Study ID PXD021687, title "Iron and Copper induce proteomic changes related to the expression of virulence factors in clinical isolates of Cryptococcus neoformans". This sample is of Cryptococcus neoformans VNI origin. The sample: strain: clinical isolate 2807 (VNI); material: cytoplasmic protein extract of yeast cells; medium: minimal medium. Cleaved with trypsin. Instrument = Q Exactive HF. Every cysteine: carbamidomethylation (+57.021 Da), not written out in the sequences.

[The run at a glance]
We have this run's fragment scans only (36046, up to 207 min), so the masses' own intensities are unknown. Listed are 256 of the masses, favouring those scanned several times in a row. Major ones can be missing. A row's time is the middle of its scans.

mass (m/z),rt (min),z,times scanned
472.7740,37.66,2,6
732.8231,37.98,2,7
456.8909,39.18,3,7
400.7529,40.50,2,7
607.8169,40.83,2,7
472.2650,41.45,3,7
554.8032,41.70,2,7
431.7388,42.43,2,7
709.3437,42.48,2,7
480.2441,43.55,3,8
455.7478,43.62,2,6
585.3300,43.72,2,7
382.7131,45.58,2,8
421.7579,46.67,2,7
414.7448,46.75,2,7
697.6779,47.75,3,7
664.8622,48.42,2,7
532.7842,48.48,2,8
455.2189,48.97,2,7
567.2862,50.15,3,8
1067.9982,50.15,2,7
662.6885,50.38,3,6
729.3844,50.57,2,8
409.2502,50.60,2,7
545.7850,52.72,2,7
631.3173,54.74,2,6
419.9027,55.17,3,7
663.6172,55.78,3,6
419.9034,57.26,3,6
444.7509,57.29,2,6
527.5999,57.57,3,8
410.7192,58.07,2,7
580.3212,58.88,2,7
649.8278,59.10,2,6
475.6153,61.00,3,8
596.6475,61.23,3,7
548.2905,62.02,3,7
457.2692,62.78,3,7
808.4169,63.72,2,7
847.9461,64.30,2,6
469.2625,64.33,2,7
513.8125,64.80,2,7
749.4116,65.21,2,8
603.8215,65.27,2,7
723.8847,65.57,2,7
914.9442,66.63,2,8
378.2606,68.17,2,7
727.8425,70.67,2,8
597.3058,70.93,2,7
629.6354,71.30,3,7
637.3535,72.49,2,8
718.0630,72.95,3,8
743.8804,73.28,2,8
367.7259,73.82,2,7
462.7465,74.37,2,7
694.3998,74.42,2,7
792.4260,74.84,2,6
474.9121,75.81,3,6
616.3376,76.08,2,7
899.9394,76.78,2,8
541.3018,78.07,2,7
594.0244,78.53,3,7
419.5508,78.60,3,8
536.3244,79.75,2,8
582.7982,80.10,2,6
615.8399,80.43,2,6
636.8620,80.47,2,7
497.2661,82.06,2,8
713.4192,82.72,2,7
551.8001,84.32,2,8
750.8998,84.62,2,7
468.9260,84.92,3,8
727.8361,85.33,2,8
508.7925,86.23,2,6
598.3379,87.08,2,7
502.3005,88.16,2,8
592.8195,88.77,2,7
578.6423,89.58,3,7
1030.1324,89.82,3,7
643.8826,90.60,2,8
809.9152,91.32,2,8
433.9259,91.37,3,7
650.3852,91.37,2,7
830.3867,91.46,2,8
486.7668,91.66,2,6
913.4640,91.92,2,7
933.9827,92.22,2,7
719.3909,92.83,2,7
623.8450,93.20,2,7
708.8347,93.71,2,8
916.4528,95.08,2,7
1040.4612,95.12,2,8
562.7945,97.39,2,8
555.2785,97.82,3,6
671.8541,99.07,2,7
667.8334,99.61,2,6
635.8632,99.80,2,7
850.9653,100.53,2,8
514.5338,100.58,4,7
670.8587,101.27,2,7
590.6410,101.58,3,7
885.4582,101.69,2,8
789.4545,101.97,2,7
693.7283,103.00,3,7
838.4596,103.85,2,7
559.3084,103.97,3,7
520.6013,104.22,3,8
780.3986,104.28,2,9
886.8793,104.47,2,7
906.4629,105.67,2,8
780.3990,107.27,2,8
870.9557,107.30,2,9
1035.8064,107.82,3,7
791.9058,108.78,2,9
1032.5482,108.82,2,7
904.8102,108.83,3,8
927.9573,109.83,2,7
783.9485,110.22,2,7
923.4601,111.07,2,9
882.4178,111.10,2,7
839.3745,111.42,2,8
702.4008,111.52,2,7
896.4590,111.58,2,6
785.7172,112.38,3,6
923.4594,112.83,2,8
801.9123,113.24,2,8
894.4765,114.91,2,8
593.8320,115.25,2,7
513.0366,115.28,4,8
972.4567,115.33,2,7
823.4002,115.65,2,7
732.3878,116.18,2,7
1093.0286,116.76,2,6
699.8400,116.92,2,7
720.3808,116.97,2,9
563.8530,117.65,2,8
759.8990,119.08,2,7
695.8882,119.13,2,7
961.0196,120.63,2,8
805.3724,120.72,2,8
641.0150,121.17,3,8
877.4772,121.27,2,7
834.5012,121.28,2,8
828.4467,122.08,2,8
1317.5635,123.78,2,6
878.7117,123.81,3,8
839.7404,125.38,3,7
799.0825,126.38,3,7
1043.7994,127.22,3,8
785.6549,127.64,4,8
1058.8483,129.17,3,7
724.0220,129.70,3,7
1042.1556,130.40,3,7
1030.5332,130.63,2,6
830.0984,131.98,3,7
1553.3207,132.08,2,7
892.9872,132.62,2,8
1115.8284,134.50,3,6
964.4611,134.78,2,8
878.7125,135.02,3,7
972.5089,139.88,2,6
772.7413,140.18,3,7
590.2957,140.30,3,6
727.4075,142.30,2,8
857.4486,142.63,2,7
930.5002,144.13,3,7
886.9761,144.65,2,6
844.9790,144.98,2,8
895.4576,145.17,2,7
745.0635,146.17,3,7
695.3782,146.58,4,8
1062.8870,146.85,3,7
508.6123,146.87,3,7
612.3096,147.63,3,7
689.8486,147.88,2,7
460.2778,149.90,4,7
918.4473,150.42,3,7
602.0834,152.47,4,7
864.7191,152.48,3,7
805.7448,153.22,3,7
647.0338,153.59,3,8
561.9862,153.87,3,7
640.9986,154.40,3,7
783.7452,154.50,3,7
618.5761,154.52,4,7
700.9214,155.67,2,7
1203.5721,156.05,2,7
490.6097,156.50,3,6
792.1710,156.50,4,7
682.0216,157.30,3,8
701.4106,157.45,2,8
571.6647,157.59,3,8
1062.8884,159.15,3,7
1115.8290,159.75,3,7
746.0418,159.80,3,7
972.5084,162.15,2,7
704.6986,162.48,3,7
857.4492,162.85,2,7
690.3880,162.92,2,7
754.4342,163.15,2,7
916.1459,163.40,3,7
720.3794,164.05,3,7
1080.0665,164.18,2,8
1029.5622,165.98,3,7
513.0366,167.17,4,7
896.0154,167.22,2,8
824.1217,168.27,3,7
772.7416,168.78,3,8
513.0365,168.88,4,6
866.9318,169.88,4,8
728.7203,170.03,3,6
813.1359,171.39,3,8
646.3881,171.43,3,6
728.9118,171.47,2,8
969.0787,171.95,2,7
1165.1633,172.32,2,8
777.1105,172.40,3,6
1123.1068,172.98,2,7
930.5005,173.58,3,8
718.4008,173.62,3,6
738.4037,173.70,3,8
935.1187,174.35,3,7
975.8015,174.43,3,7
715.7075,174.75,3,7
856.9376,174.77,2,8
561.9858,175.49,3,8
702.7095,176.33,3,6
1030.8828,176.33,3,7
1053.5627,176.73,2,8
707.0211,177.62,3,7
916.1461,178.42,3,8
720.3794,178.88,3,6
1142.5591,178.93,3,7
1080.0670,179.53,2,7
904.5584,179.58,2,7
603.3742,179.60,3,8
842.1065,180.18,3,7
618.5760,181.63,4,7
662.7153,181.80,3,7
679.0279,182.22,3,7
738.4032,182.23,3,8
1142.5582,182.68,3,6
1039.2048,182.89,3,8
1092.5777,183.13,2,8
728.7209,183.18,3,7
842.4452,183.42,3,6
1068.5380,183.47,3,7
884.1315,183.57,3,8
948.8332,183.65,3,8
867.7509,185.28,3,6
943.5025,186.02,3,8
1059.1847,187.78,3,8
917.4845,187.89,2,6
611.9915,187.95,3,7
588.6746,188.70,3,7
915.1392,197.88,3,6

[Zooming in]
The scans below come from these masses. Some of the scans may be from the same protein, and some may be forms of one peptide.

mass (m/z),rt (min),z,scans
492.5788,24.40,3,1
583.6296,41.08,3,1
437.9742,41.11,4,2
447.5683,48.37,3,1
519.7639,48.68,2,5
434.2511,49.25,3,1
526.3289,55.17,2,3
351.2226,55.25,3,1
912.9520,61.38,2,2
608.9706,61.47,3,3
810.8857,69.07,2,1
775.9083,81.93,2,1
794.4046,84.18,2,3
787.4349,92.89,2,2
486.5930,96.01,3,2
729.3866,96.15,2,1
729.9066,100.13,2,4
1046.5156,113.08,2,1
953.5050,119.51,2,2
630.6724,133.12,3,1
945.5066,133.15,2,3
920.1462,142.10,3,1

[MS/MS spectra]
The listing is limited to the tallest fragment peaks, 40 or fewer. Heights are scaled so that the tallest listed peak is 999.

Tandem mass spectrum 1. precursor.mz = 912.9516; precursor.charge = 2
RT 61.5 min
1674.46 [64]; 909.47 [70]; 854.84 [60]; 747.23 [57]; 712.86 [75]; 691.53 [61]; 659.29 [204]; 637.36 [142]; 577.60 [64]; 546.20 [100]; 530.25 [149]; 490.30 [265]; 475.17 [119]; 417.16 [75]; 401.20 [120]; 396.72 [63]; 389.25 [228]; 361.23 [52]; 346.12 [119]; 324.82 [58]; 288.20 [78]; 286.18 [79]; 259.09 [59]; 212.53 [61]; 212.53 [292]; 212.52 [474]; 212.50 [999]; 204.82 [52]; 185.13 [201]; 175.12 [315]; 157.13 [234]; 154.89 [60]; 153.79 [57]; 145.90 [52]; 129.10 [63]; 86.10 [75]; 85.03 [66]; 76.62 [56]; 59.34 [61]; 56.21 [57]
Assignments: 175.12 = y1+ +R, 288.20 = y2+ +L, 389.25 = y3+ +T, 490.30 = y4+ +T, 637.36 = y5+ +F, 909.47 = y8+ +SNA, 712.86 = y12++, 185.13 = b2+ +AI, 286.18 = b3+ +T, 401.20 = b4+ +D, 530.25 = b5+ +E, 659.29 = b6+ +E, 157.13 = a2+, 259.09 = internal EE, 346.12 = internal TDE, 475.17 = internal TDEE, 86.10 = imm. L/I
Shortlist:
#1 AITDEEKESNAFTTLR: 99%
Source protein: Large subunit ribosomal protein L13e (CNAG_06095, J9W2G5)

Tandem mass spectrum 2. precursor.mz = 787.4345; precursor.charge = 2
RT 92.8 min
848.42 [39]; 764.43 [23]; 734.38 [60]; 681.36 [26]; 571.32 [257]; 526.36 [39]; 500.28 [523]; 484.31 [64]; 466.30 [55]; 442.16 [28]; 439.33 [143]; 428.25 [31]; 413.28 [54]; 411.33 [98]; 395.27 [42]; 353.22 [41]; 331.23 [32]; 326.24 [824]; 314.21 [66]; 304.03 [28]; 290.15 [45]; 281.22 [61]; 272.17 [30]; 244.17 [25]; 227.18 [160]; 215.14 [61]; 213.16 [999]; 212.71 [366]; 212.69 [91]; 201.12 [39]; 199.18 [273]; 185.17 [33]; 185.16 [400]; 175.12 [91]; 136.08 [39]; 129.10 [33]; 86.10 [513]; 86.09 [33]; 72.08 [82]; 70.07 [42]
Assignments: 175.12 = y1+ +R, 290.15 = y2+ +D, 500.28 = y4+ +PI, 571.32 = y5+ +A, 734.38 = y6+ +Y, 848.42 = y7+ +N, 681.36 = y12++, 213.16 = b2+ +IV, 326.24 = b3+ +L, 439.33 = b4+ +I, 526.36 = b5+ +S, 185.16 = a2+, 411.33 = a4+, 199.18 = internal LI-CO, 201.12 = internal IS, 227.18 = internal LI, 314.21 = internal LIS, 413.28 = internal VLIS, 70.07 = imm. P, 72.08 = imm. V, 86.10 = imm. L/I, 136.08 = imm. Y
Shortlist:
#1 IVLISAENYAPIDR: 99%
Source protein: Flavoprotein (CNAG_01846, J9VXB8)

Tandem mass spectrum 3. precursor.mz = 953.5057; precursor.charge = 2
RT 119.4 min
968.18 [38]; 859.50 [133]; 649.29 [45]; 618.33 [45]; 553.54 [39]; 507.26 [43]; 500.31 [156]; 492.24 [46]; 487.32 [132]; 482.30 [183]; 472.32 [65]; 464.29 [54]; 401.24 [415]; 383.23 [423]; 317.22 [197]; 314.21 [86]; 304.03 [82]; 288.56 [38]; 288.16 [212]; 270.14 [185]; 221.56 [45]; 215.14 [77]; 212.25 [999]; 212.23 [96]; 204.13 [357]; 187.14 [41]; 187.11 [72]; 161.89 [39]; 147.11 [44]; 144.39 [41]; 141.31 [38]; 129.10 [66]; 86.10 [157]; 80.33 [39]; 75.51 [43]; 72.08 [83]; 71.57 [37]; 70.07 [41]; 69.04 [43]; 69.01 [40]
Assignments: 147.11 = y1+ +K, 204.13 = y2+ +G, 317.22 = y3+ +L, 487.32 = y5+ +GL, 859.50 = y8+ +PFQ, 187.11 = b2+ +SV, 288.16 = b3+ +T, 401.24 = b4+ +L, 500.31 = b5+ +V, 129.10 = y1-H2O+, 270.14 = b3-H2O+, 383.23 = b4-H2O+, 482.30 = b5-H2O+, 472.32 = a5+, 187.14 = internal TL-CO, 215.14 = internal TL, 314.21 = internal VTL, 70.07 = imm. P, 72.08 = imm. V, 86.10 = imm. L/I
Shortlist:
#1 SVTLVGM[Oxidation]DEVPFQGLLGK: 99%
Source protein: Flavoprotein (CNAG_01846, J9VXB8)

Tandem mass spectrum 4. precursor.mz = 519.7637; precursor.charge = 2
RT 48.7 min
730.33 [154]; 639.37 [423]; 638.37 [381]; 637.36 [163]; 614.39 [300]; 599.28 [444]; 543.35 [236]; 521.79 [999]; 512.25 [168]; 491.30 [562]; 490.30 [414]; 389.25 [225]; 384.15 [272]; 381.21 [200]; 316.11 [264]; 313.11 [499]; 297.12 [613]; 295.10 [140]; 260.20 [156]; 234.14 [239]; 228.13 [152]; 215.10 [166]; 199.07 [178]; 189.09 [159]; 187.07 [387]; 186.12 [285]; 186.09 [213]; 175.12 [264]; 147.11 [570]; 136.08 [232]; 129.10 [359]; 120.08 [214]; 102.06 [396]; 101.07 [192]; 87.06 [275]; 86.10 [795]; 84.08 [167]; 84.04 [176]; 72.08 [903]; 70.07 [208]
Compared with scan 1, the neutral mass is about 786.38 Da lighter. Recurring here: scan 1's y1+, y3+, y4+ and y5+.
Assignments: 175.12 = y1+ +R, 389.25 = y3+ +TL, 490.30 = y4+ +T, 637.36 = y5+ +F, 199.07 = b2-H2O+, 313.11 = b3-H2O+, 384.15 = b4-H2O+, 102.06 = a1+, 189.09 = a2+, 84.04 = imm. E-H2O, 86.10 = imm. L/I, 87.06 = imm. N, 120.08 = imm. F
Shortlist:
#1 ESNAFTTLR: 99%
Source protein: Large subunit ribosomal protein L13e (CNAG_06095, J9W2G5)

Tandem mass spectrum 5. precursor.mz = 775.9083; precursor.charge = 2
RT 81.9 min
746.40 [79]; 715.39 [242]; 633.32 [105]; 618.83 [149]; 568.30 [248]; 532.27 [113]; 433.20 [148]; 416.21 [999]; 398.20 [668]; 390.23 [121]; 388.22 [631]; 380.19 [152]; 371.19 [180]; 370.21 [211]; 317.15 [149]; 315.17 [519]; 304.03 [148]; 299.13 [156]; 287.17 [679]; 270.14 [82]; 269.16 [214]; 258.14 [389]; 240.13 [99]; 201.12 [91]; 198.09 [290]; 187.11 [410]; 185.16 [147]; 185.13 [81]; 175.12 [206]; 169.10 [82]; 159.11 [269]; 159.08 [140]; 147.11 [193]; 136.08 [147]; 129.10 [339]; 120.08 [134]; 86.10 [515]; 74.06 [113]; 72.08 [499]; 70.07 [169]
Assignments: 147.11 = y1+ +K, 390.23 = y4+ +GSV, 568.30 = y11++, 618.83 = y12++ +T, 159.08 = b2+ +GT, 315.17 = b4+ +GV, 416.21 = b5+ +T, 129.10 = y1-H2O+, 198.09 = b3-H2O+, 398.20 = b5-H2O+, 287.17 = a4+, 388.22 = a5+, 159.11 = internal SV-CO, 169.10 = internal PA, 187.11 = internal SV, 201.12 = internal VT, 240.13 = internal TGV-H2O, 258.14 = internal TGV, 270.14 = internal TPA, 371.19 = internal TPAT, 70.07 = imm. P, 72.08 = imm. V, 74.06 = imm. T, 86.10 = imm. L/I, 120.08 = imm. F
Shortlist:
#1 GTGVTPATSFLEGSVK: 70%
#2 something unlisted: 30%
Source protein: Flavoprotein (CNAG_01846, J9VXB8), if the peptide is right

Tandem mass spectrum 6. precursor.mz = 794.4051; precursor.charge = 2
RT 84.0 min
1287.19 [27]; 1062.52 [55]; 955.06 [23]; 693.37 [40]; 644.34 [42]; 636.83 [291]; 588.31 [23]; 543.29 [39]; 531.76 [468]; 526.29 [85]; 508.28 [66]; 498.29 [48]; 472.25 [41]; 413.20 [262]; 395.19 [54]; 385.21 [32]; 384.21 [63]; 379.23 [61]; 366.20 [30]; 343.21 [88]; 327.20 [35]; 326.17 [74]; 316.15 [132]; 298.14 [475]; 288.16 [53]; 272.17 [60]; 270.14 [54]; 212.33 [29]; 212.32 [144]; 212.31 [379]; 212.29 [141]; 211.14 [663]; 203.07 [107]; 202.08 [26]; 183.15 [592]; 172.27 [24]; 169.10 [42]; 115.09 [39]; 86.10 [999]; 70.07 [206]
Assignments: 272.17 = y2+ +PR, 343.21 = y3+ +A, 472.25 = y4+ +E, 543.29 = y5+ +A, 644.34 = y6+ +T, 1062.52 = y10+, 531.76 = y10++, 588.31 = y11++ +L, 636.83 = y12++ +P, 693.37 = y13++ +I, 203.07 = b2+ +DS, 316.15 = b3+ +I, 413.20 = b4+ +P, 526.29 = b5+ +L, 298.14 = b3-H2O+, 395.19 = b4-H2O+, 508.28 = b5-H2O+, 288.16 = a3+, 385.21 = a4+, 498.29 = a5+, 169.10 = internal PA, 183.15 = internal IP-CO, 211.14 = internal IP, 379.23 = internal PLPA, 70.07 = imm. P, 86.10 = imm. L/I
Shortlist:
#1 DSIPLPASYTAEAPR: 99%
Source protein: Large subunit ribosomal protein L13e (CNAG_06095, J9W2G5)

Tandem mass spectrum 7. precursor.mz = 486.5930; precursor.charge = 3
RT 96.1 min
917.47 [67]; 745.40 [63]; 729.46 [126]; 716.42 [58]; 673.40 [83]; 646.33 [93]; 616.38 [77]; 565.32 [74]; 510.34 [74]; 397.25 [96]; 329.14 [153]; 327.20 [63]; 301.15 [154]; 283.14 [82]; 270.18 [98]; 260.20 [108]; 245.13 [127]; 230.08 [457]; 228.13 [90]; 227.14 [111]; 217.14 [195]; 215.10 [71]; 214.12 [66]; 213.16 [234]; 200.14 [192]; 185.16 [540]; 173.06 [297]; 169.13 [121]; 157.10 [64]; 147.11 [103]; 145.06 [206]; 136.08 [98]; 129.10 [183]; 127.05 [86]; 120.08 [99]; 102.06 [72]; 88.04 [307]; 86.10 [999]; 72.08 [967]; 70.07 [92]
Assignments: 147.11 = y1+ +K, 260.20 = y2+ +L, 397.25 = y3+ +H, 510.34 = y4+ +L, 673.40 = y5+ +Y, 917.47 = y7+ +DE, 565.32 = y9++ +LV, 173.06 = b2+ +DG, 230.08 = b3+ +G, 329.14 = b4+ +V, 129.10 = y1-H2O+, 88.04 = a1+, 145.06 = a2+, 301.15 = a4+, 157.10 = internal GV, 185.16 = internal VL-CO, 213.16 = internal VL, 214.12 = internal GGV, 215.10 = internal VD, 270.18 = internal GVL, 327.20 = internal GGVL, 72.08 = imm. V, 86.10 = imm. L/I, 102.06 = imm. E, 136.08 = imm. Y
Shortlist:
#1 DGGVLVDEYLHLK: 99%
Source protein: Flavoprotein (CNAG_01846, J9VXB8)

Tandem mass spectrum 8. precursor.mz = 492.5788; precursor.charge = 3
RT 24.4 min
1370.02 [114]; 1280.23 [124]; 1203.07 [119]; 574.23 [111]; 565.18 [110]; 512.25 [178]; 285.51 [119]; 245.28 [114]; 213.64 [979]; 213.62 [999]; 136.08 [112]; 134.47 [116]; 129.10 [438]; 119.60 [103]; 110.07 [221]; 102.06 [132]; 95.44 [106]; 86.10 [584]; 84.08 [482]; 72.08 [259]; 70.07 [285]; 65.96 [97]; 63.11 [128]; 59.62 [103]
Assignments: nothing assigned
Shortlist: no reliable match

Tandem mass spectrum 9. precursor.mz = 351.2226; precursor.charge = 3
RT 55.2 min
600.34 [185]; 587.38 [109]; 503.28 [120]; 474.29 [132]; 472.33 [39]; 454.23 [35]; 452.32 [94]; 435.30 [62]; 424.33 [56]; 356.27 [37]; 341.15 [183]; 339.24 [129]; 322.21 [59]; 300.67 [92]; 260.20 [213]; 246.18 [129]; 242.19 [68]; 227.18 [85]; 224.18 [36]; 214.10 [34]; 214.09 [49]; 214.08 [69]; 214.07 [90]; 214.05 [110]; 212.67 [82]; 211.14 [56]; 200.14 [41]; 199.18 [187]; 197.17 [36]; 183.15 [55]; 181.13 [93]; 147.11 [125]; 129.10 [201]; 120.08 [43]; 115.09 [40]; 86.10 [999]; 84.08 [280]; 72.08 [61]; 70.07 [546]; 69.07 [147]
Assignments: 147.11 = y1+ +K, 260.20 = y2+ +L, 503.28 = y5+ +GAD, 600.34 = y6+ +P, 300.67 = y6++, 242.19 = b2+ +KI, 339.24 = b3+ +P, 452.32 = b4+ +I, 129.10 = y1-H2O+, 224.18 = b2-H2O+, 322.21 = b3-NH3+, 435.30 = b4-NH3+, 424.33 = a4+, 183.15 = internal IP-CO, 211.14 = internal IP, 341.15 = internal PGAD, 454.23 = internal PGADL, 70.07 = imm. P, 84.08 = imm. K-NH3, 86.10 = imm. L/I
Shortlist:
#1 KIPIPGADLK: 99%
Source protein: Flavoprotein (CNAG_01846, J9VXB8)

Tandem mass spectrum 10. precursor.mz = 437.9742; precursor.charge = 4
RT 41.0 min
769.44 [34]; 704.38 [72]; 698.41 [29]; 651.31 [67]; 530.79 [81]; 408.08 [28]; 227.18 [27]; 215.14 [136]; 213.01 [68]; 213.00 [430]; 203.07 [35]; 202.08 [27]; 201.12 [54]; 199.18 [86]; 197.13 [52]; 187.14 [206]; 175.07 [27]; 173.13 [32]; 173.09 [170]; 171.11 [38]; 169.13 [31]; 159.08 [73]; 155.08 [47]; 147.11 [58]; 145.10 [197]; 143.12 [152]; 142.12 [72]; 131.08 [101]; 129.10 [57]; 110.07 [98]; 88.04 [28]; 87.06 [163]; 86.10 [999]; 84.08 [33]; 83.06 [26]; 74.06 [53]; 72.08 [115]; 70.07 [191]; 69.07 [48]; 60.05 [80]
Assignments: 147.11 = y1+ +K, 74.06 = y1++, 698.41 = y6+, 769.44 = y7+ +A, 530.79 = y10++ +PGH, 215.14 = b2+ +IT, 129.10 = y1-H2O+, 197.13 = b2-H2O+, 187.14 = a2+, 131.08 = internal AS-CO, 145.10 = internal TA-CO, 155.08 = internal PG, 159.08 = internal AS, 173.09 = internal TA, 175.07 = internal SD-CO, 202.08 = internal SN, 203.07 = internal SD, 60.05 = imm. S, 70.07 = imm. P, 84.08 = imm. K-NH3, 86.10 = imm. L/I, 87.06 = imm. N, 88.04 = imm. D, 110.07 = imm. H
Shortlist:
#1 ITASDSNPGHAGMLHIK: 90%
Source protein: Flavoprotein (CNAG_01846, J9VXB8)

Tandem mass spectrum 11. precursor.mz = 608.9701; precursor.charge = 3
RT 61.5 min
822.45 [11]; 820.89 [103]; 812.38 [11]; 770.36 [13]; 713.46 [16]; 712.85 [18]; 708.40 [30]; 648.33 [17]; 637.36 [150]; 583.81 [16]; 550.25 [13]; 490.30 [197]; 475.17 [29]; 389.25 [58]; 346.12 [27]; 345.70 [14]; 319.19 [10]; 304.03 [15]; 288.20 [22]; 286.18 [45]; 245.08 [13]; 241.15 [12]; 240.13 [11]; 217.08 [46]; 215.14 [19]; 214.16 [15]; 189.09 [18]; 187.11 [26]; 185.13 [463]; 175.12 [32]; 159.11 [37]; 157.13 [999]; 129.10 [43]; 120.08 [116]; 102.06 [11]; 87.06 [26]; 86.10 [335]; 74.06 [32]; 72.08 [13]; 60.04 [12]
Same neutral mass as scan 1, in a different charge state and at about the same time. The peaks in common include that scan's b2+, b3+, y1+, y2+, y3+, y4+, y5+ and y12++.
Assignments: 175.12 = y1+ +R, 288.20 = y2+ +L, 389.25 = y3+ +T, 490.30 = y4+ +T, 637.36 = y5+ +F, 319.19 = y5++, 708.40 = y6+ +A, 822.45 = y7+ +N, 583.81 = y10++ +KES, 648.33 = y11++ +E, 712.85 = y12++ +E, 770.36 = y13++ +D, 820.89 = y14++ +T, 185.13 = b2+ +AI, 286.18 = b3+ +T, 345.70 = y6-H2O++, 812.38 = y14-NH3++, 550.25 = b10-H2O++, 157.13 = a2+, 189.09 = internal TD-CO, 215.14 = internal IT, 217.08 = internal TD, 245.08 = internal DE, 346.12 = internal TDE, 475.17 = internal TDEE, 60.04 = imm. S, 74.06 = imm. T, 86.10 = imm. L/I, 87.06 = imm. N, 102.06 = imm. E, 120.08 = imm. F
Shortlist:
#1 AITDEEKESNAFTTLR: 99%
Source protein: Large subunit ribosomal protein L13e (CNAG_06095, J9W2G5)

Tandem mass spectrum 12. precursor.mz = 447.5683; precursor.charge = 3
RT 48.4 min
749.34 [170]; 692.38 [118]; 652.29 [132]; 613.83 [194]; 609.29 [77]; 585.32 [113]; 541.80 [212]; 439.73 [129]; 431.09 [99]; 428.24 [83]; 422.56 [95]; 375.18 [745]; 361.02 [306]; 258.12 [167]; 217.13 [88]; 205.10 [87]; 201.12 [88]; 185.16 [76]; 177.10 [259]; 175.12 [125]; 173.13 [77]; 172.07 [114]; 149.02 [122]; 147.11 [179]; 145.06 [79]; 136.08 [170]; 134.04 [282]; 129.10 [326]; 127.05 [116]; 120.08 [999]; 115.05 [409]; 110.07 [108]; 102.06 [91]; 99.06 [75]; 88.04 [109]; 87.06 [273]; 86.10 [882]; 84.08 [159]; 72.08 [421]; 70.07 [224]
Assignments: 175.12 = y1+ +R, 428.24 = y7++, 541.80 = y10++ +GGI, 585.32 = y11++ +S, 613.83 = y12++ +G, 115.05 = b2+ +GG, 172.07 = b3+ +G, 87.06 = a2+, 86.10 = imm. L/I, 102.06 = imm. E, 110.07 = imm. H
Shortlist:
#1 GGGSGGIHTLESLR: 70%
#2 something unlisted: 30%
Source protein: Flavoprotein (CNAG_01846, J9VXB8), if the peptide is right

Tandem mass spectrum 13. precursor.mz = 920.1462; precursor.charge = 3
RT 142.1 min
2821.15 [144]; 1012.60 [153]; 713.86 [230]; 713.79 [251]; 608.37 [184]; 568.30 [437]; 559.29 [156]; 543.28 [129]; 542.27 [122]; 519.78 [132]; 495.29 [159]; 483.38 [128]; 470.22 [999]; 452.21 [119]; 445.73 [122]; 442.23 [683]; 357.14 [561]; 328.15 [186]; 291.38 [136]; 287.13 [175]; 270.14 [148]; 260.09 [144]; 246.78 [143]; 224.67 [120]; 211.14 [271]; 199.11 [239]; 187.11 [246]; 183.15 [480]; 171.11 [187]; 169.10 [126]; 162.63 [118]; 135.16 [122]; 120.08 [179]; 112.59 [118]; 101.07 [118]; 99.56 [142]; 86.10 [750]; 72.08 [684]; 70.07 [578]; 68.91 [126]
Assignments: 519.78 = y10++, 568.30 = y11++ +P, 260.09 = b3+ +GSD, 357.14 = b4+ +P, 470.22 = b5+ +I, 187.11 = y4-NH3++, 559.29 = y11-H2O++, 452.21 = b5-H2O+, 442.23 = a5+, 169.10 = internal PA, 171.11 = internal TP-CO, 183.15 = internal PI-CO, 199.11 = internal TP, 211.14 = internal PI, 270.14 = internal TPA, 495.29 = internal PANLV, 608.37 = internal PANLVI, 70.07 = imm. P, 72.08 = imm. V, 86.10 = imm. L/I, 120.08 = imm. F
Shortlist:
#1 GSDPIPANLVIMGTGVTPATSFLEGSVK: 60%
#2 something unlisted: 40%
Source protein: Flavoprotein (CNAG_01846, J9VXB8), if the peptide is right

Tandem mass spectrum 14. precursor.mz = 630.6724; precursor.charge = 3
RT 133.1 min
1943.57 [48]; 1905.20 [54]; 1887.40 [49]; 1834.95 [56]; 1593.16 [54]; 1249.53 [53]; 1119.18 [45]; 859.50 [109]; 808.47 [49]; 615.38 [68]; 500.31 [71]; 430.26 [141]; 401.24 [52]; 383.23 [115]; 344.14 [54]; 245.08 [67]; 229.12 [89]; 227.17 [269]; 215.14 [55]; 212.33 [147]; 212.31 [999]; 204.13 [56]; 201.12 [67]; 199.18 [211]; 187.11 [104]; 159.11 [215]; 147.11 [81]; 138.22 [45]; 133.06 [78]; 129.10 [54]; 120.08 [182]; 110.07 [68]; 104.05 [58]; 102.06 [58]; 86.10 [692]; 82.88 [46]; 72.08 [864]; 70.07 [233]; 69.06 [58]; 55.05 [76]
Against scan 3, this peptide measures about 16.00 Da lighter. The peaks in common include that scan's b2+, b4+, b5+, y1+, y2+ and y8+.
Assignments: 147.11 = y1+ +K, 204.13 = y2+ +G, 159.11 = y3++ +L, 615.38 = y6+ +QGL, 859.50 = y8+ +PF, 430.26 = y8++, 187.11 = b2+ +SV, 401.24 = b4+ +TL, 500.31 = b5+ +V, 129.10 = y1-H2O+, 383.23 = b4-H2O+, 199.18 = internal LL-CO, 201.12 = internal VT, 215.14 = internal TL, 227.17 = internal LL, 229.12 = internal EV, 245.08 = internal DE, 344.14 = internal DEV, 70.07 = imm. P, 72.08 = imm. V, 86.10 = imm. L/I, 102.06 = imm. E, 104.05 = imm. M, 120.08 = imm. F
Shortlist:
#1 SVTLVGMDEVPFQGLLGK: 90%
Source protein: Flavoprotein (CNAG_01846, J9VXB8)

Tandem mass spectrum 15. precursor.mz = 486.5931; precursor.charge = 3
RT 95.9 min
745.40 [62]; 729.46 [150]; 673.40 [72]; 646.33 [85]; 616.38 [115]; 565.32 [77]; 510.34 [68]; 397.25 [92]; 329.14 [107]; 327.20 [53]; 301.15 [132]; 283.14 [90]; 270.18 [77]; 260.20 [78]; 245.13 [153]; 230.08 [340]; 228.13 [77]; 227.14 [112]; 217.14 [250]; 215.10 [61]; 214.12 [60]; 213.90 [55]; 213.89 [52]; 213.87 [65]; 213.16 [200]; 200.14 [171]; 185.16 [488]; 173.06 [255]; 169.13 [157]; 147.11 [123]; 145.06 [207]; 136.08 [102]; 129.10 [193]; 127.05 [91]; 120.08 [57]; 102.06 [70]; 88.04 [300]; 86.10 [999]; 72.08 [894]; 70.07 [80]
The same precursor as scan 7 and at about the same time. Recurring here: scan 7's b3+, b4+, y1+, y2+, y3+, y4+, y5+ and y9++.
Assignments: 147.11 = y1+ +K, 260.20 = y2+ +L, 397.25 = y3+ +H, 510.34 = y4+ +L, 673.40 = y5+ +Y, 565.32 = y9++, 173.06 = b2+ +DG, 230.08 = b3+ +G, 329.14 = b4+ +V, 129.10 = y1-H2O+, 88.04 = a1+, 145.06 = a2+, 301.15 = a4+, 185.16 = internal VL-CO, 213.16 = internal VL, 214.12 = internal GGV, 215.10 = internal VD, 270.18 = internal GVL, 327.20 = internal GGVL, 72.08 = imm. V, 86.10 = imm. L/I, 102.06 = imm. E, 136.08 = imm. Y
Shortlist:
#1 DGGVLVDEYLHLK: 99%
Source protein: Flavoprotein (CNAG_01846, J9VXB8)

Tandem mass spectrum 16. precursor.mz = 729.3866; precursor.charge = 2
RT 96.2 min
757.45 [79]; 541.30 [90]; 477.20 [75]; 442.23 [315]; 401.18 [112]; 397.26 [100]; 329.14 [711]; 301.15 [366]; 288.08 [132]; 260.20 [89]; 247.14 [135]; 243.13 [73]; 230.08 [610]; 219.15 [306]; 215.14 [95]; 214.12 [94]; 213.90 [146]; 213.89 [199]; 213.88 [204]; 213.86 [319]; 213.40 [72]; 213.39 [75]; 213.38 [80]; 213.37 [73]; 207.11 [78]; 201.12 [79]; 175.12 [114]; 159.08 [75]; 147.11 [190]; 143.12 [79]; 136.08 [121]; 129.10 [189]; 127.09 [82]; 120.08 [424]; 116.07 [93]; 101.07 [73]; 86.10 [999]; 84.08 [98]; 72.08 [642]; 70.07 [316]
The same neutral mass as scan 15, in a different charge state and at about the same time. Shared peaks include scan 15's b3+, b4+, y1+, y2+ and y3+.
Assignments: 147.11 = y1+ +K, 260.20 = y2+ +L, 397.26 = y3+ +H, 230.08 = b3+ +DGG, 329.14 = b4+ +V, 442.23 = b5+ +L, 541.30 = b6+ +V, 129.10 = y1-H2O+, 301.15 = a4+, 214.12 = internal GGV, 72.08 = imm. V, 84.08 = imm. K-NH3, 86.10 = imm. L/I, 136.08 = imm. Y
Shortlist:
#1 DGGVLVDEYLHLK: 99%
Source protein: Flavoprotein (CNAG_01846, J9VXB8)

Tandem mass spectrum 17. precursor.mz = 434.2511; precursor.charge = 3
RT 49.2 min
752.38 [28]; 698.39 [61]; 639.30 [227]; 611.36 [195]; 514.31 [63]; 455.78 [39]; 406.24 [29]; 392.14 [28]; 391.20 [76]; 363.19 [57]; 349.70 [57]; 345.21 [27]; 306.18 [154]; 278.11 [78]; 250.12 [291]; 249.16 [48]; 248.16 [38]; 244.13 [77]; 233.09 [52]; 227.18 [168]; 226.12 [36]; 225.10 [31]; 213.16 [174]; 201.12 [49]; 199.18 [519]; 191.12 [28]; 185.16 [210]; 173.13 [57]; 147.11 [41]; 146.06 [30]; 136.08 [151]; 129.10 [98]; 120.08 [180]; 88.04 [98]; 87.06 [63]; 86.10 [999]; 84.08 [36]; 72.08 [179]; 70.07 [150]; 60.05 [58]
Assignments: 147.11 = y1+ +K, 514.31 = y5+, 611.36 = y6+ +P, 306.18 = y6++, 698.39 = y7+ +S, 349.70 = y7++, 406.24 = y8++ +L, 455.78 = y9++ +V, 278.11 = b2+ +NY, 391.20 = b3+ +L, 129.10 = y1-H2O+, 87.06 = a1+, 250.12 = a2+, 173.13 = internal LS-CO, 185.16 = internal LV-CO, 201.12 = internal LS, 213.16 = internal LV, 60.05 = imm. S, 70.07 = imm. P, 72.08 = imm. V, 84.08 = imm. K-NH3, 86.10 = imm. L/I, 136.08 = imm. Y
Shortlist:
#1 NYLVLSPGGRPK: 99%
Source protein: Flavoprotein (CNAG_01846, J9VXB8)

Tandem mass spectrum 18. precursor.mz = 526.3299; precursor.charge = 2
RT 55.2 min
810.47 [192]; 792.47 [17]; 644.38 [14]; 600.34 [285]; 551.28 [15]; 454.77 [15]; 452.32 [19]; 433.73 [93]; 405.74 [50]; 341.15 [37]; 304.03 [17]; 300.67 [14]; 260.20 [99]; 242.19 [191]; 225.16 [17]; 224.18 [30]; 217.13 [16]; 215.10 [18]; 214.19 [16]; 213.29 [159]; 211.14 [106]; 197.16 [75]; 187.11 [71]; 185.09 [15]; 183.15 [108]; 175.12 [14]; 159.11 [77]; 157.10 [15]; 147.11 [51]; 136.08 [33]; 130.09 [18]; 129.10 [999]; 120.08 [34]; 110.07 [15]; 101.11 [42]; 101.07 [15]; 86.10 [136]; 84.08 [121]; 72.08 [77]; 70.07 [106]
The same neutral mass as scan 9, at another charge and at about the same time. Recurring here: scan 9's b2+, b4+, y1+, y2+, y6+ and y6++.
Assignments: 147.11 = y1+ +K, 260.20 = y2+ +L, 600.34 = y6+, 300.67 = y6++, 810.47 = y8+ +PI, 405.74 = y8++, 242.19 = b2+ +KI, 452.32 = b4+ +PI, 792.47 = b8+, 129.10 = y1-H2O+, 130.09 = y1-NH3+, 224.18 = b2-H2O+, 225.16 = b2-NH3+, 101.11 = a1+, 214.19 = a2+, 341.15 = internal PGAD, 551.28 = internal PIPGAD, 70.07 = imm. P, 84.08 = imm. K-NH3, 86.10 = imm. L/I
Shortlist:
#1 KIPIPGADLK: 90%
Source protein: Flavoprotein (CNAG_01846, J9VXB8)

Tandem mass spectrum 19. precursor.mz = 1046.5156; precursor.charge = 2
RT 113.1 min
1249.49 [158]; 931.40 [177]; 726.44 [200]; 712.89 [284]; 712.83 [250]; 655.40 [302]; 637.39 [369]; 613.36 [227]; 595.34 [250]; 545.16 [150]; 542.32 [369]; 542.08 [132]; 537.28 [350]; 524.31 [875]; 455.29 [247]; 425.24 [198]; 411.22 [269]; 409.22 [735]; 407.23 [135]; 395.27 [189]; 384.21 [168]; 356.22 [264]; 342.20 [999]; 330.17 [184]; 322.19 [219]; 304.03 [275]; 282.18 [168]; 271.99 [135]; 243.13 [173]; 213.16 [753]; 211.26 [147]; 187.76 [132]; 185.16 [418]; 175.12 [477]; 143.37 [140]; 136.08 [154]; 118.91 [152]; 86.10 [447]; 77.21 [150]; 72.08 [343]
Assignments: 175.12 = y1+ +R, 322.19 = y2+ +F, 409.22 = y3+ +S, 537.28 = y4+ +Q, 213.16 = b2+ +VL, 342.20 = b3+ +E, 455.29 = b4+ +L, 542.32 = b5+ +S, 655.40 = b6+ +L, 726.44 = b7+ +A, 524.31 = b5-H2O+, 637.39 = b6-H2O+, 185.16 = a2+, 243.13 = internal LE, 330.17 = internal ELS, 356.22 = internal LEL, 72.08 = imm. V, 86.10 = imm. L/I
Shortlist:
#1 VLELSLADLNNDQEQSFR as its M+1 isotope: 90%
Source protein: Small ribosomal subunit protein eS1 (RPS1, J9VLP5)

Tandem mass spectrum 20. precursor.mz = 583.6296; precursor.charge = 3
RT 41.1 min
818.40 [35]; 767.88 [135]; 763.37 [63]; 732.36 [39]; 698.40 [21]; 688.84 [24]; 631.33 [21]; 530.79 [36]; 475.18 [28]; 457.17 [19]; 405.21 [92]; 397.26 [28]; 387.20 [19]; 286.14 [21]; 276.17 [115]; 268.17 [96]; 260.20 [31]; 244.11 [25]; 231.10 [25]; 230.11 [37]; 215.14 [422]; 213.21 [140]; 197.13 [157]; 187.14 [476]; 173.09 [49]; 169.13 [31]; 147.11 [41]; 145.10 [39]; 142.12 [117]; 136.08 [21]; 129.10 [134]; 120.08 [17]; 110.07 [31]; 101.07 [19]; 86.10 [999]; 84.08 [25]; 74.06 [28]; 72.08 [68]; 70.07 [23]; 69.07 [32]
The same neutral mass as scan 10, at another charge and at about the same time. Recurring here: that scan's b2+, y1+, y1++, y6+ and y10++.
Assignments: 147.11 = y1+ +K, 74.06 = y1++, 260.20 = y2+ +I, 397.26 = y3+ +H, 698.40 = y6+ +GML, 530.79 = y10++, 631.33 = y12++ +SN, 688.84 = y13++ +D, 732.36 = y14++ +S, 767.88 = y15++ +A, 818.40 = y16++ +T, 215.14 = b2+ +IT, 129.10 = y1-H2O+, 197.13 = b2-H2O+, 268.17 = b3-H2O+, 187.14 = a2+, 145.10 = internal TA-CO, 173.09 = internal TA, 70.07 = imm. P, 84.08 = imm. K-NH3, 86.10 = imm. L/I, 110.07 = imm. H
Shortlist:
#1 ITASDSNPGHAGMLHIK: 99%
Source protein: Flavoprotein (CNAG_01846, J9VXB8)

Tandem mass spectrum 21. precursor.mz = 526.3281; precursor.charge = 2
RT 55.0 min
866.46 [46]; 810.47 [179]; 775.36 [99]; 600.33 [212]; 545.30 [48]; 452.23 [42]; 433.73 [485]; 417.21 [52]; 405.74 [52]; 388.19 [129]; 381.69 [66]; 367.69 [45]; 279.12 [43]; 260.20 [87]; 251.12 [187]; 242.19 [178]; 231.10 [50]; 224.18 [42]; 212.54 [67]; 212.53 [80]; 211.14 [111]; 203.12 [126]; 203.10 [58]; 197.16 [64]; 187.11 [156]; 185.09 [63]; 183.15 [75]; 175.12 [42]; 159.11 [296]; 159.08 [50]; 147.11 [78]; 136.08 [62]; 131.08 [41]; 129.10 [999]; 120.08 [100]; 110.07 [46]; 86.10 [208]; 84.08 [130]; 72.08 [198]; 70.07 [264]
The same precursor as scan 18 and at about the same time. The peaks in common include scan 18's b2+, y1+, y2+, y6+, y8+ and y8++.
Assignments: 147.11 = y1+ +K, 260.20 = y2+ +L, 600.33 = y6+, 810.47 = y8+ +PI, 405.74 = y8++, 242.19 = b2+ +KI, 129.10 = y1-H2O+, 224.18 = b2-H2O+, 70.07 = imm. P, 84.08 = imm. K-NH3, 86.10 = imm. L/I
Shortlist:
#1 KIPIPGADLK: 90%
Source protein: Flavoprotein (CNAG_01846, J9VXB8)

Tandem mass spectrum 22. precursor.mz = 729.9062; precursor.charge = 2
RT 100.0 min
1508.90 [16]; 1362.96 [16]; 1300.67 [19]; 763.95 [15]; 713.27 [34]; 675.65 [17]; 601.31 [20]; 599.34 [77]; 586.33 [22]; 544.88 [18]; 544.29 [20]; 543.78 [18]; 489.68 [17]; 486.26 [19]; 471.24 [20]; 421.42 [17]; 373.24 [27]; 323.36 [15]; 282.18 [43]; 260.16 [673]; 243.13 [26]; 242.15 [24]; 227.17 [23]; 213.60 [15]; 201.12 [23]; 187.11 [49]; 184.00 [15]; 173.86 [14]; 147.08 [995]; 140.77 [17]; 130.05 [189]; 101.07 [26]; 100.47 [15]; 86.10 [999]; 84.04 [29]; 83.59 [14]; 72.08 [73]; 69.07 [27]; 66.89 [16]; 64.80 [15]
Assignments: nothing assigned
Shortlist: no confident match

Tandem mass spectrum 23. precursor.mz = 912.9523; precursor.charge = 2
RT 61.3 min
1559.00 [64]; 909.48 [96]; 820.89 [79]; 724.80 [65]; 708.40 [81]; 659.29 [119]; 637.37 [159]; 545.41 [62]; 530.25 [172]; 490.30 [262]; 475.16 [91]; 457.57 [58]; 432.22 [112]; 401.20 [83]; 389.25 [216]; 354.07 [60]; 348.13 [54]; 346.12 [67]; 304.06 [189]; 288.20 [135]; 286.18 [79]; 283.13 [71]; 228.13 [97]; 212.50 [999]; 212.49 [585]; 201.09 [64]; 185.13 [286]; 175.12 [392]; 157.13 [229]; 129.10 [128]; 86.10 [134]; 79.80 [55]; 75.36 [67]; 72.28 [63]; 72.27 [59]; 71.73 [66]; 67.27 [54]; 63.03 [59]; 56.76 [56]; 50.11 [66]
The same precursor as scan 1 and at about the same time. Shared peaks include scan 1's b5+, b6+, y1+, y2+, y3+, y4+, y5+ and y8+.
Assignments: 175.12 = y1+ +R, 288.20 = y2+ +L, 389.25 = y3+ +T, 490.30 = y4+ +T, 637.37 = y5+ +F, 708.40 = y6+ +A, 909.48 = y8+ +SN, 820.89 = y14++, 185.13 = b2+ +AI, 286.18 = b3+ +T, 401.20 = b4+ +D, 530.25 = b5+ +E, 659.29 = b6+ +E, 157.13 = a2+, 346.12 = internal TDE, 475.16 = internal TDEE, 86.10 = imm. L/I
Shortlist:
#1 AITDEEKESNAFTTLR: 99%
Source protein: Large subunit ribosomal protein L13e (CNAG_06095, J9W2G5)

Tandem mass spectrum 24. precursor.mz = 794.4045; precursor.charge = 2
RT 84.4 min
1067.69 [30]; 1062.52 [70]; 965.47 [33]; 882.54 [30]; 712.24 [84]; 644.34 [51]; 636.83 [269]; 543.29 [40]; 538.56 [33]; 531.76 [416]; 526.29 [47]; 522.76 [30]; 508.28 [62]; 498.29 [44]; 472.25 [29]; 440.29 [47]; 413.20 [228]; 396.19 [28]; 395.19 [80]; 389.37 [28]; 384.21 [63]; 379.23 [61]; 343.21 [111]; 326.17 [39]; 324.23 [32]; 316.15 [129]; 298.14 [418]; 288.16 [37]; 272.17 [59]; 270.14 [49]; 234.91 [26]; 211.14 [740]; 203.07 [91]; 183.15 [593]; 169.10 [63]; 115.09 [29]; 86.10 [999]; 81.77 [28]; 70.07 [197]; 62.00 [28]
The same precursor as scan 6 and at about the same time. The peaks in common include that scan's y2+, y3+, y4+, y5+, y6+, y10+, y10++ and y12++.
Assignments: 272.17 = y2+ +PR, 343.21 = y3+ +A, 472.25 = y4+ +E, 543.29 = y5+ +A, 644.34 = y6+ +T, 965.47 = y9+ +ASY, 1062.52 = y10+ +P, 531.76 = y10++, 636.83 = y12++ +PL, 203.07 = b2+ +DS, 316.15 = b3+ +I, 413.20 = b4+ +P, 526.29 = b5+ +L, 522.76 = y10-H2O++, 298.14 = b3-H2O+, 395.19 = b4-H2O+, 508.28 = b5-H2O+, 288.16 = a3+, 498.29 = a5+, 169.10 = internal PA, 183.15 = internal IP-CO, 211.14 = internal IP, 324.23 = internal IPL, 379.23 = internal PLPA, 70.07 = imm. P, 86.10 = imm. L/I
Shortlist:
#1 DSIPLPASYTAEAPR: 99%
Source protein: Large subunit ribosomal protein L13e (CNAG_06095, J9W2G5)

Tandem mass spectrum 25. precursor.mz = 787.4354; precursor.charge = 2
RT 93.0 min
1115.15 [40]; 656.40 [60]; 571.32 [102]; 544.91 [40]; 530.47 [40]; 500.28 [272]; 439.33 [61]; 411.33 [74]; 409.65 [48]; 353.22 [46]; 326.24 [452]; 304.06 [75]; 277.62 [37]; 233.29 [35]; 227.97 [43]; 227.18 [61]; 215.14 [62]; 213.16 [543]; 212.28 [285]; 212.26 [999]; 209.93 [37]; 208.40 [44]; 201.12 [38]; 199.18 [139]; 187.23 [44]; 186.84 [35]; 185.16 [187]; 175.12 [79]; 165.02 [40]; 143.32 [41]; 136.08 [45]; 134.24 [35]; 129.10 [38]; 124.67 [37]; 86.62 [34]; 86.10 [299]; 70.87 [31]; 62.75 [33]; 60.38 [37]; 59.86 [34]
The same precursor as scan 2 and at about the same time. Recurring here: scan 2's b2+, b3+, b4+, y1+, y4+ and y5+.
Assignments: 175.12 = y1+ +R, 500.28 = y4+ +PID, 571.32 = y5+ +A, 213.16 = b2+ +IV, 326.24 = b3+ +L, 439.33 = b4+ +I, 185.16 = a2+, 411.33 = a4+, 199.18 = internal LI-CO, 201.12 = internal IS, 227.18 = internal LI, 86.10 = imm. L/I, 136.08 = imm. Y
Shortlist:
#1 IVLISAENYAPIDR: 90%
Source protein: Flavoprotein (CNAG_01846, J9VXB8)

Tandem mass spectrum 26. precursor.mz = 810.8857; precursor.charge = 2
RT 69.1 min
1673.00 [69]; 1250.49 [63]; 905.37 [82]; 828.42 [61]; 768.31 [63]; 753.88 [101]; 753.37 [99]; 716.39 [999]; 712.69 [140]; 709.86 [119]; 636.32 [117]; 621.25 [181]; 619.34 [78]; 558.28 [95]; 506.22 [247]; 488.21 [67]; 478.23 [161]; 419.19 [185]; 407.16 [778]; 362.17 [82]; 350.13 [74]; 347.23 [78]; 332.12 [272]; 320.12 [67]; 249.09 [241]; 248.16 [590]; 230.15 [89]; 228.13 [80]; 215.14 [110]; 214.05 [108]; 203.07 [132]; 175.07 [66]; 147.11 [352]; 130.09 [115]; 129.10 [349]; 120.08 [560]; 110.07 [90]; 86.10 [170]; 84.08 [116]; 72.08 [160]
Assignments: 147.11 = y1+ +K, 248.16 = y2+ +T, 347.23 = y3+ +V, 619.34 = y6+ +GTN, 716.39 = y7+ +P, 558.28 = y10++ +DFH, 636.32 = y12++ +GV, 709.86 = y13++ +F, 753.37 = y14++ +S, 203.07 = b2+ +DS, 350.13 = b3+ +F, 407.16 = b4+ +G, 506.22 = b5+ +V, 621.25 = b6+ +D, 768.31 = b7+ +F, 905.37 = b8+ +H, 129.10 = y1-H2O+, 130.09 = y1-NH3+, 230.15 = y2-H2O+, 332.12 = b3-H2O+, 488.21 = b5-H2O+, 175.07 = a2+, 478.23 = a5+, 419.19 = internal FGVD, 72.08 = imm. V, 84.08 = imm. K-NH3, 110.07 = imm. H, 120.08 = imm. F, 753.88 = y14++ isotope
Shortlist:
#1 DSFGVDFHPGTNVTK: 99%
Source protein: Flavoprotein (CNAG_01846, J9VXB8)

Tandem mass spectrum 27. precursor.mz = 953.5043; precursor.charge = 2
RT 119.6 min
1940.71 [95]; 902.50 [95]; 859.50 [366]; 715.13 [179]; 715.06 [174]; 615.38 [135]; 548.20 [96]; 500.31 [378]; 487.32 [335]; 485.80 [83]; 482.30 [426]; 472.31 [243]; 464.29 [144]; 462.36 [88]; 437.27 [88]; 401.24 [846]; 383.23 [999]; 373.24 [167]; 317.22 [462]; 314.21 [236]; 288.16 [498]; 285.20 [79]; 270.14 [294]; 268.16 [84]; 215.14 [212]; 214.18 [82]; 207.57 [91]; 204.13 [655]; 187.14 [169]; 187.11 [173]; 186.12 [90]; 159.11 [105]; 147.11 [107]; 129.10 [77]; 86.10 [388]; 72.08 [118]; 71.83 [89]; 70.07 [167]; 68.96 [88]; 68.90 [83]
The same precursor as scan 3 and at about the same time. Recurring here: scan 3's b3+, b4+, b5+, y1+, y2+, y3+, y5+ and y8+.
Assignments: 147.11 = y1+ +K, 204.13 = y2+ +G, 317.22 = y3+ +L, 487.32 = y5+ +GL, 615.38 = y6+ +Q, 859.50 = y8+ +PF, 187.11 = b2+ +SV, 288.16 = b3+ +T, 401.24 = b4+ +L, 500.31 = b5+ +V, 129.10 = y1-H2O+, 186.12 = y2-H2O+, 270.14 = b3-H2O+, 383.23 = b4-H2O+, 482.30 = b5-H2O+, 159.11 = a2+, 373.24 = a4+, 472.31 = a5+, 187.14 = internal TL-CO, 215.14 = internal TL, 314.21 = internal VTL, 70.07 = imm. P, 72.08 = imm. V, 86.10 = imm. L/I
Shortlist:
#1 SVTLVGM[Oxidation]DEVPFQGLLGK: 99%
Source protein: Flavoprotein (CNAG_01846, J9VXB8)

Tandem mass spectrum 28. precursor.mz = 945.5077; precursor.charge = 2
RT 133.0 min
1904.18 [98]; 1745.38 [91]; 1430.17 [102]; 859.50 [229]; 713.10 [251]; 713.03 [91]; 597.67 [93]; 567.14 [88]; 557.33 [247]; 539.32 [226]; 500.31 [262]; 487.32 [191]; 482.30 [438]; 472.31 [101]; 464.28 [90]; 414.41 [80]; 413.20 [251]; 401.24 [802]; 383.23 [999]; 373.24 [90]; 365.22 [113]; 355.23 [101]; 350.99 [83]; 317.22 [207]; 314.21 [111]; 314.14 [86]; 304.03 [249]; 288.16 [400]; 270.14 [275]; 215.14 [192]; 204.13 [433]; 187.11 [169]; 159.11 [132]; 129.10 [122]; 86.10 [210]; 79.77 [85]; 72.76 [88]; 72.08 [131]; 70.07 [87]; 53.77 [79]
The same neutral mass as scan 14, in a different charge state and at about the same time. Recurring here: that scan's b2+, b4+, b5+, y2+ and y8+.
Assignments: 204.13 = y2+ +GK, 317.22 = y3+ +L, 487.32 = y5+ +GL, 859.50 = y8+ +PFQ, 187.11 = b2+ +SV, 288.16 = b3+ +T, 401.24 = b4+ +L, 500.31 = b5+ +V, 557.33 = b6+ +G, 129.10 = y1-H2O+, 270.14 = b3-H2O+, 383.23 = b4-H2O+, 482.30 = b5-H2O+, 539.32 = b6-H2O+, 159.11 = a2+, 373.24 = a4+, 472.31 = a5+, 215.14 = internal TL, 314.21 = internal VTL, 70.07 = imm. P, 72.08 = imm. V, 86.10 = imm. L/I
Shortlist:
#1 SVTLVGMDEVPFQGLLGK: 99%
Source protein: Flavoprotein (CNAG_01846, J9VXB8)

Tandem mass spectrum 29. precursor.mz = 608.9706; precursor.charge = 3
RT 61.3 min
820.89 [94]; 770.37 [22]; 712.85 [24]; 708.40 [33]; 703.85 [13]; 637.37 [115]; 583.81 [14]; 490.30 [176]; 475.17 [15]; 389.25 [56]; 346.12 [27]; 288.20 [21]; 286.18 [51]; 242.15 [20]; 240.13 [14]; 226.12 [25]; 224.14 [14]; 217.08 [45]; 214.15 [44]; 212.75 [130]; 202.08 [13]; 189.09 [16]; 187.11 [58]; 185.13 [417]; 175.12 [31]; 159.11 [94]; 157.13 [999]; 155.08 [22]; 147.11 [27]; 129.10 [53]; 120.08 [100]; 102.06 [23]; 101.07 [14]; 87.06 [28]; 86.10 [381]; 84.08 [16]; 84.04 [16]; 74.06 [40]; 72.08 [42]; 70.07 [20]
Same neutral mass as scan 23, in a different charge state and at about the same time. The peaks in common include scan 23's b3+, y1+, y2+, y3+, y4+, y5+, y6+ and y14++.
Assignments: 175.12 = y1+ +R, 288.20 = y2+ +L, 389.25 = y3+ +T, 490.30 = y4+ +T, 637.37 = y5+ +F, 708.40 = y6+ +A, 583.81 = y10++, 712.85 = y12++ +EE, 770.37 = y13++ +D, 820.89 = y14++ +T, 185.13 = b2+ +AI, 286.18 = b3+ +T, 703.85 = y12-H2O++, 157.13 = a2+, 189.09 = internal TD-CO, 202.08 = internal SN, 217.08 = internal TD, 346.12 = internal TDE, 475.17 = internal TDEE, 74.06 = imm. T, 84.04 = imm. E-H2O, 84.08 = imm. K-NH3, 86.10 = imm. L/I, 87.06 = imm. N, 102.06 = imm. E, 120.08 = imm. F
Shortlist:
#1 AITDEEKESNAFTTLR: 99%
Source protein: Large subunit ribosomal protein L13e (CNAG_06095, J9W2G5)

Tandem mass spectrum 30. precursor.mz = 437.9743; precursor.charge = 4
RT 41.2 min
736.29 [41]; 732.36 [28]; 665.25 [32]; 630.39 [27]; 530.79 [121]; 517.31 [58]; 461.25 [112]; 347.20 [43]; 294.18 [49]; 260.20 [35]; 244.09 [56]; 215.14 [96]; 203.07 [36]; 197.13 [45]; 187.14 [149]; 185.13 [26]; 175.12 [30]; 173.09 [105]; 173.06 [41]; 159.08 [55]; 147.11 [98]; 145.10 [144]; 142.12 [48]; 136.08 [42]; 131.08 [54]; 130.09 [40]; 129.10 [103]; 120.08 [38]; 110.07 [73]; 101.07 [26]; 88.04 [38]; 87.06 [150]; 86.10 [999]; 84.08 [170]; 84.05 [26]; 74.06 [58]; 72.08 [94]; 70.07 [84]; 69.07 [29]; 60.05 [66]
The same precursor as scan 10 and at about the same time. Recurring here: scan 10's b2+, y1+, y1++ and y10++.
Assignments: 147.11 = y1+ +K, 74.06 = y1++, 260.20 = y2+ +I, 530.79 = y10++, 732.36 = y14++, 215.14 = b2+ +IT, 129.10 = y1-H2O+, 130.09 = y1-NH3+, 197.13 = b2-H2O+, 187.14 = a2+, 131.08 = internal AS-CO, 145.10 = internal TA-CO, 159.08 = internal AS, 173.09 = internal TA, 203.07 = internal SD, 60.05 = imm. S, 70.07 = imm. P, 84.08 = imm. K-NH3, 86.10 = imm. L/I, 87.06 = imm. N, 88.04 = imm. D, 110.07 = imm. H
Shortlist:
#1 ITASDSNPGHAGMLHIK: 90%
Source protein: Flavoprotein (CNAG_01846, J9VXB8)

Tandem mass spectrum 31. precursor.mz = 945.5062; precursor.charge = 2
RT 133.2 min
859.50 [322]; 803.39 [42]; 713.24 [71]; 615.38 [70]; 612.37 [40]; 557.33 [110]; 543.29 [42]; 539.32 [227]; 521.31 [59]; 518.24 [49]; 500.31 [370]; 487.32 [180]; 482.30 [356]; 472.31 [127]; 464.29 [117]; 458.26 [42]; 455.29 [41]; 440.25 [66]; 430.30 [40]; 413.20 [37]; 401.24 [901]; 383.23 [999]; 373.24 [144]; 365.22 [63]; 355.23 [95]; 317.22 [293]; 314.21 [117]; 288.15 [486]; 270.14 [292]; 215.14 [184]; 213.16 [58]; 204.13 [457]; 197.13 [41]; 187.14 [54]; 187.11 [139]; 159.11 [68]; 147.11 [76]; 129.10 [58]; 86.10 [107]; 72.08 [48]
The same neutral mass as scan 14, at another charge and at about the same time. The peaks in common include scan 14's b2+, b4+, b5+, y1+, y2+, y6+ and y8+.
Assignments: 147.11 = y1+ +K, 204.13 = y2+ +G, 317.22 = y3+ +L, 430.30 = y4+ +L, 487.32 = y5+ +G, 615.38 = y6+ +Q, 859.50 = y8+ +PF, 187.11 = b2+ +SV, 288.15 = b3+ +T, 401.24 = b4+ +L, 500.31 = b5+ +V, 557.33 = b6+ +G, 803.39 = b8+ +MD, 129.10 = y1-H2O+, 270.14 = b3-H2O+, 383.23 = b4-H2O+, 482.30 = b5-H2O+, 539.32 = b6-H2O+, 159.11 = a2+, 373.24 = a4+, 472.31 = a5+, 187.14 = internal TL-CO, 197.13 = internal VP, 213.16 = internal LV, 215.14 = internal TL, 314.21 = internal VTL, 543.29 = internal PFQGL, 72.08 = imm. V, 86.10 = imm. L/I
Shortlist:
#1 SVTLVGMDEVPFQGLLGK: 99%
Source protein: Flavoprotein (CNAG_01846, J9VXB8)

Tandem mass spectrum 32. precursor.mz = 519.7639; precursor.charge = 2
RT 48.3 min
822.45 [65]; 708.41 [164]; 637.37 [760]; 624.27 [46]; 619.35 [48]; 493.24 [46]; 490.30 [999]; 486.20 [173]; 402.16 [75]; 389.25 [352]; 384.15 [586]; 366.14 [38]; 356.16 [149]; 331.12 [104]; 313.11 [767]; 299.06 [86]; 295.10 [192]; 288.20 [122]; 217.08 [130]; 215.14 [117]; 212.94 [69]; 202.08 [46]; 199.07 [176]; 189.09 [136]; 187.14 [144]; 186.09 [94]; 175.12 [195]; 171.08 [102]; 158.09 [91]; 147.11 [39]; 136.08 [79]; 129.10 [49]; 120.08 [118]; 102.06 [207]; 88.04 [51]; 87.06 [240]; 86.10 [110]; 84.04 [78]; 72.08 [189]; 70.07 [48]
The same precursor as scan 4 and at about the same time. The peaks in common include scan 4's y1+, y3+, y4+ and y5+.
Assignments: 175.12 = y1+ +R, 288.20 = y2+ +L, 389.25 = y3+ +T, 490.30 = y4+ +T, 637.37 = y5+ +F, 708.41 = y6+ +A, 822.45 = y7+ +N, 217.08 = b2+ +ES, 331.12 = b3+ +N, 402.16 = b4+ +A, 158.09 = y1-NH3+, 619.35 = y5-H2O+, 199.07 = b2-H2O+, 313.11 = b3-H2O+, 384.15 = b4-H2O+, 102.06 = a1+, 189.09 = a2+, 186.09 = internal NA, 187.14 = internal TL-CO, 202.08 = internal SN, 215.14 = internal TL, 84.04 = imm. E-H2O, 86.10 = imm. L/I, 87.06 = imm. N, 120.08 = imm. F
Shortlist:
#1 ESNAFTTLR: 99%
Source protein: Large subunit ribosomal protein L13e (CNAG_06095, J9W2G5)

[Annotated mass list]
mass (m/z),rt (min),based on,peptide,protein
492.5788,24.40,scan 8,unknown,-
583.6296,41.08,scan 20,ITASDSNPGHAGMLHIK,Flavoprotein (J9VXB8)
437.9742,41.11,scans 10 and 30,ITASDSNPGHAGMLHIK,Flavoprotein (J9VXB8)
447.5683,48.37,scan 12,GGGSGGIHTLESLR (uncertain),"Flavoprotein (J9VXB8), if the peptide is right"
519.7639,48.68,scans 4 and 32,ESNAFTTLR,Large subunit ribosomal protein L13e (J9W2G5)
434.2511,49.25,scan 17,NYLVLSPGGRPK,Flavoprotein (J9VXB8)
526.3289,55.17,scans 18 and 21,KIPIPGADLK,Flavoprotein (J9VXB8)
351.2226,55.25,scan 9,KIPIPGADLK,Flavoprotein (J9VXB8)
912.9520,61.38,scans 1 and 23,AITDEEKESNAFTTLR,Large subunit ribosomal protein L13e (J9W2G5)
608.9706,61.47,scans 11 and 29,AITDEEKESNAFTTLR,Large subunit ribosomal protein L13e (J9W2G5)
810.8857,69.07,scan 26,DSFGVDFHPGTNVTK,Flavoprotein (J9VXB8)
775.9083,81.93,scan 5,GTGVTPATSFLEGSVK (uncertain),"Flavoprotein (J9VXB8), if the peptide is right"
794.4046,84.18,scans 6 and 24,DSIPLPASYTAEAPR,Large subunit ribosomal protein L13e (J9W2G5)
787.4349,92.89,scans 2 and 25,IVLISAENYAPIDR,Flavoprotein (J9VXB8)
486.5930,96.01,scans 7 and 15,DGGVLVDEYLHLK,Flavoprotein (J9VXB8)
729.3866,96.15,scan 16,DGGVLVDEYLHLK,Flavoprotein (J9VXB8)
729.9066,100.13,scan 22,unknown,-
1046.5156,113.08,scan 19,VLELSLADLNNDQEQSFR as its M+1 isotope,RPS1
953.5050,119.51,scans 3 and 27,SVTLVGM[Oxidation]DEVPFQGLLGK,Flavoprotein (J9VXB8)
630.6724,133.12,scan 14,SVTLVGMDEVPFQGLLGK,Flavoprotein (J9VXB8)
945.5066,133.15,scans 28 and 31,SVTLVGMDEVPFQGLLGK,Flavoprotein (J9VXB8)
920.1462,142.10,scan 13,GSDPIPANLVIMGTGVTPATSFLEGSVK (uncertain),"Flavoprotein (J9VXB8), if the peptide is right"

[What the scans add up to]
- Scans 1, 4, 6, 11, 23, 24, 29 and 32: 3 peptides of Large subunit ribosomal protein L13e (CNAG_06095, J9W2G5). These scans cover residues 149-179 of its 205 residues.
- Scans 2, 3, 7, 9, 10, 14, 15, 16, 17, 18, 20, 21, 25, 26, 27, 28, 30 and 31: 7 peptides of Flavoprotein (CNAG_01846, J9VXB8). These scans cover residues 195-208, 232-246, 265-286, 333-350, 376-392 and 424-436 of its 581 residues. Scans 5, 12 and 13 may belong here too.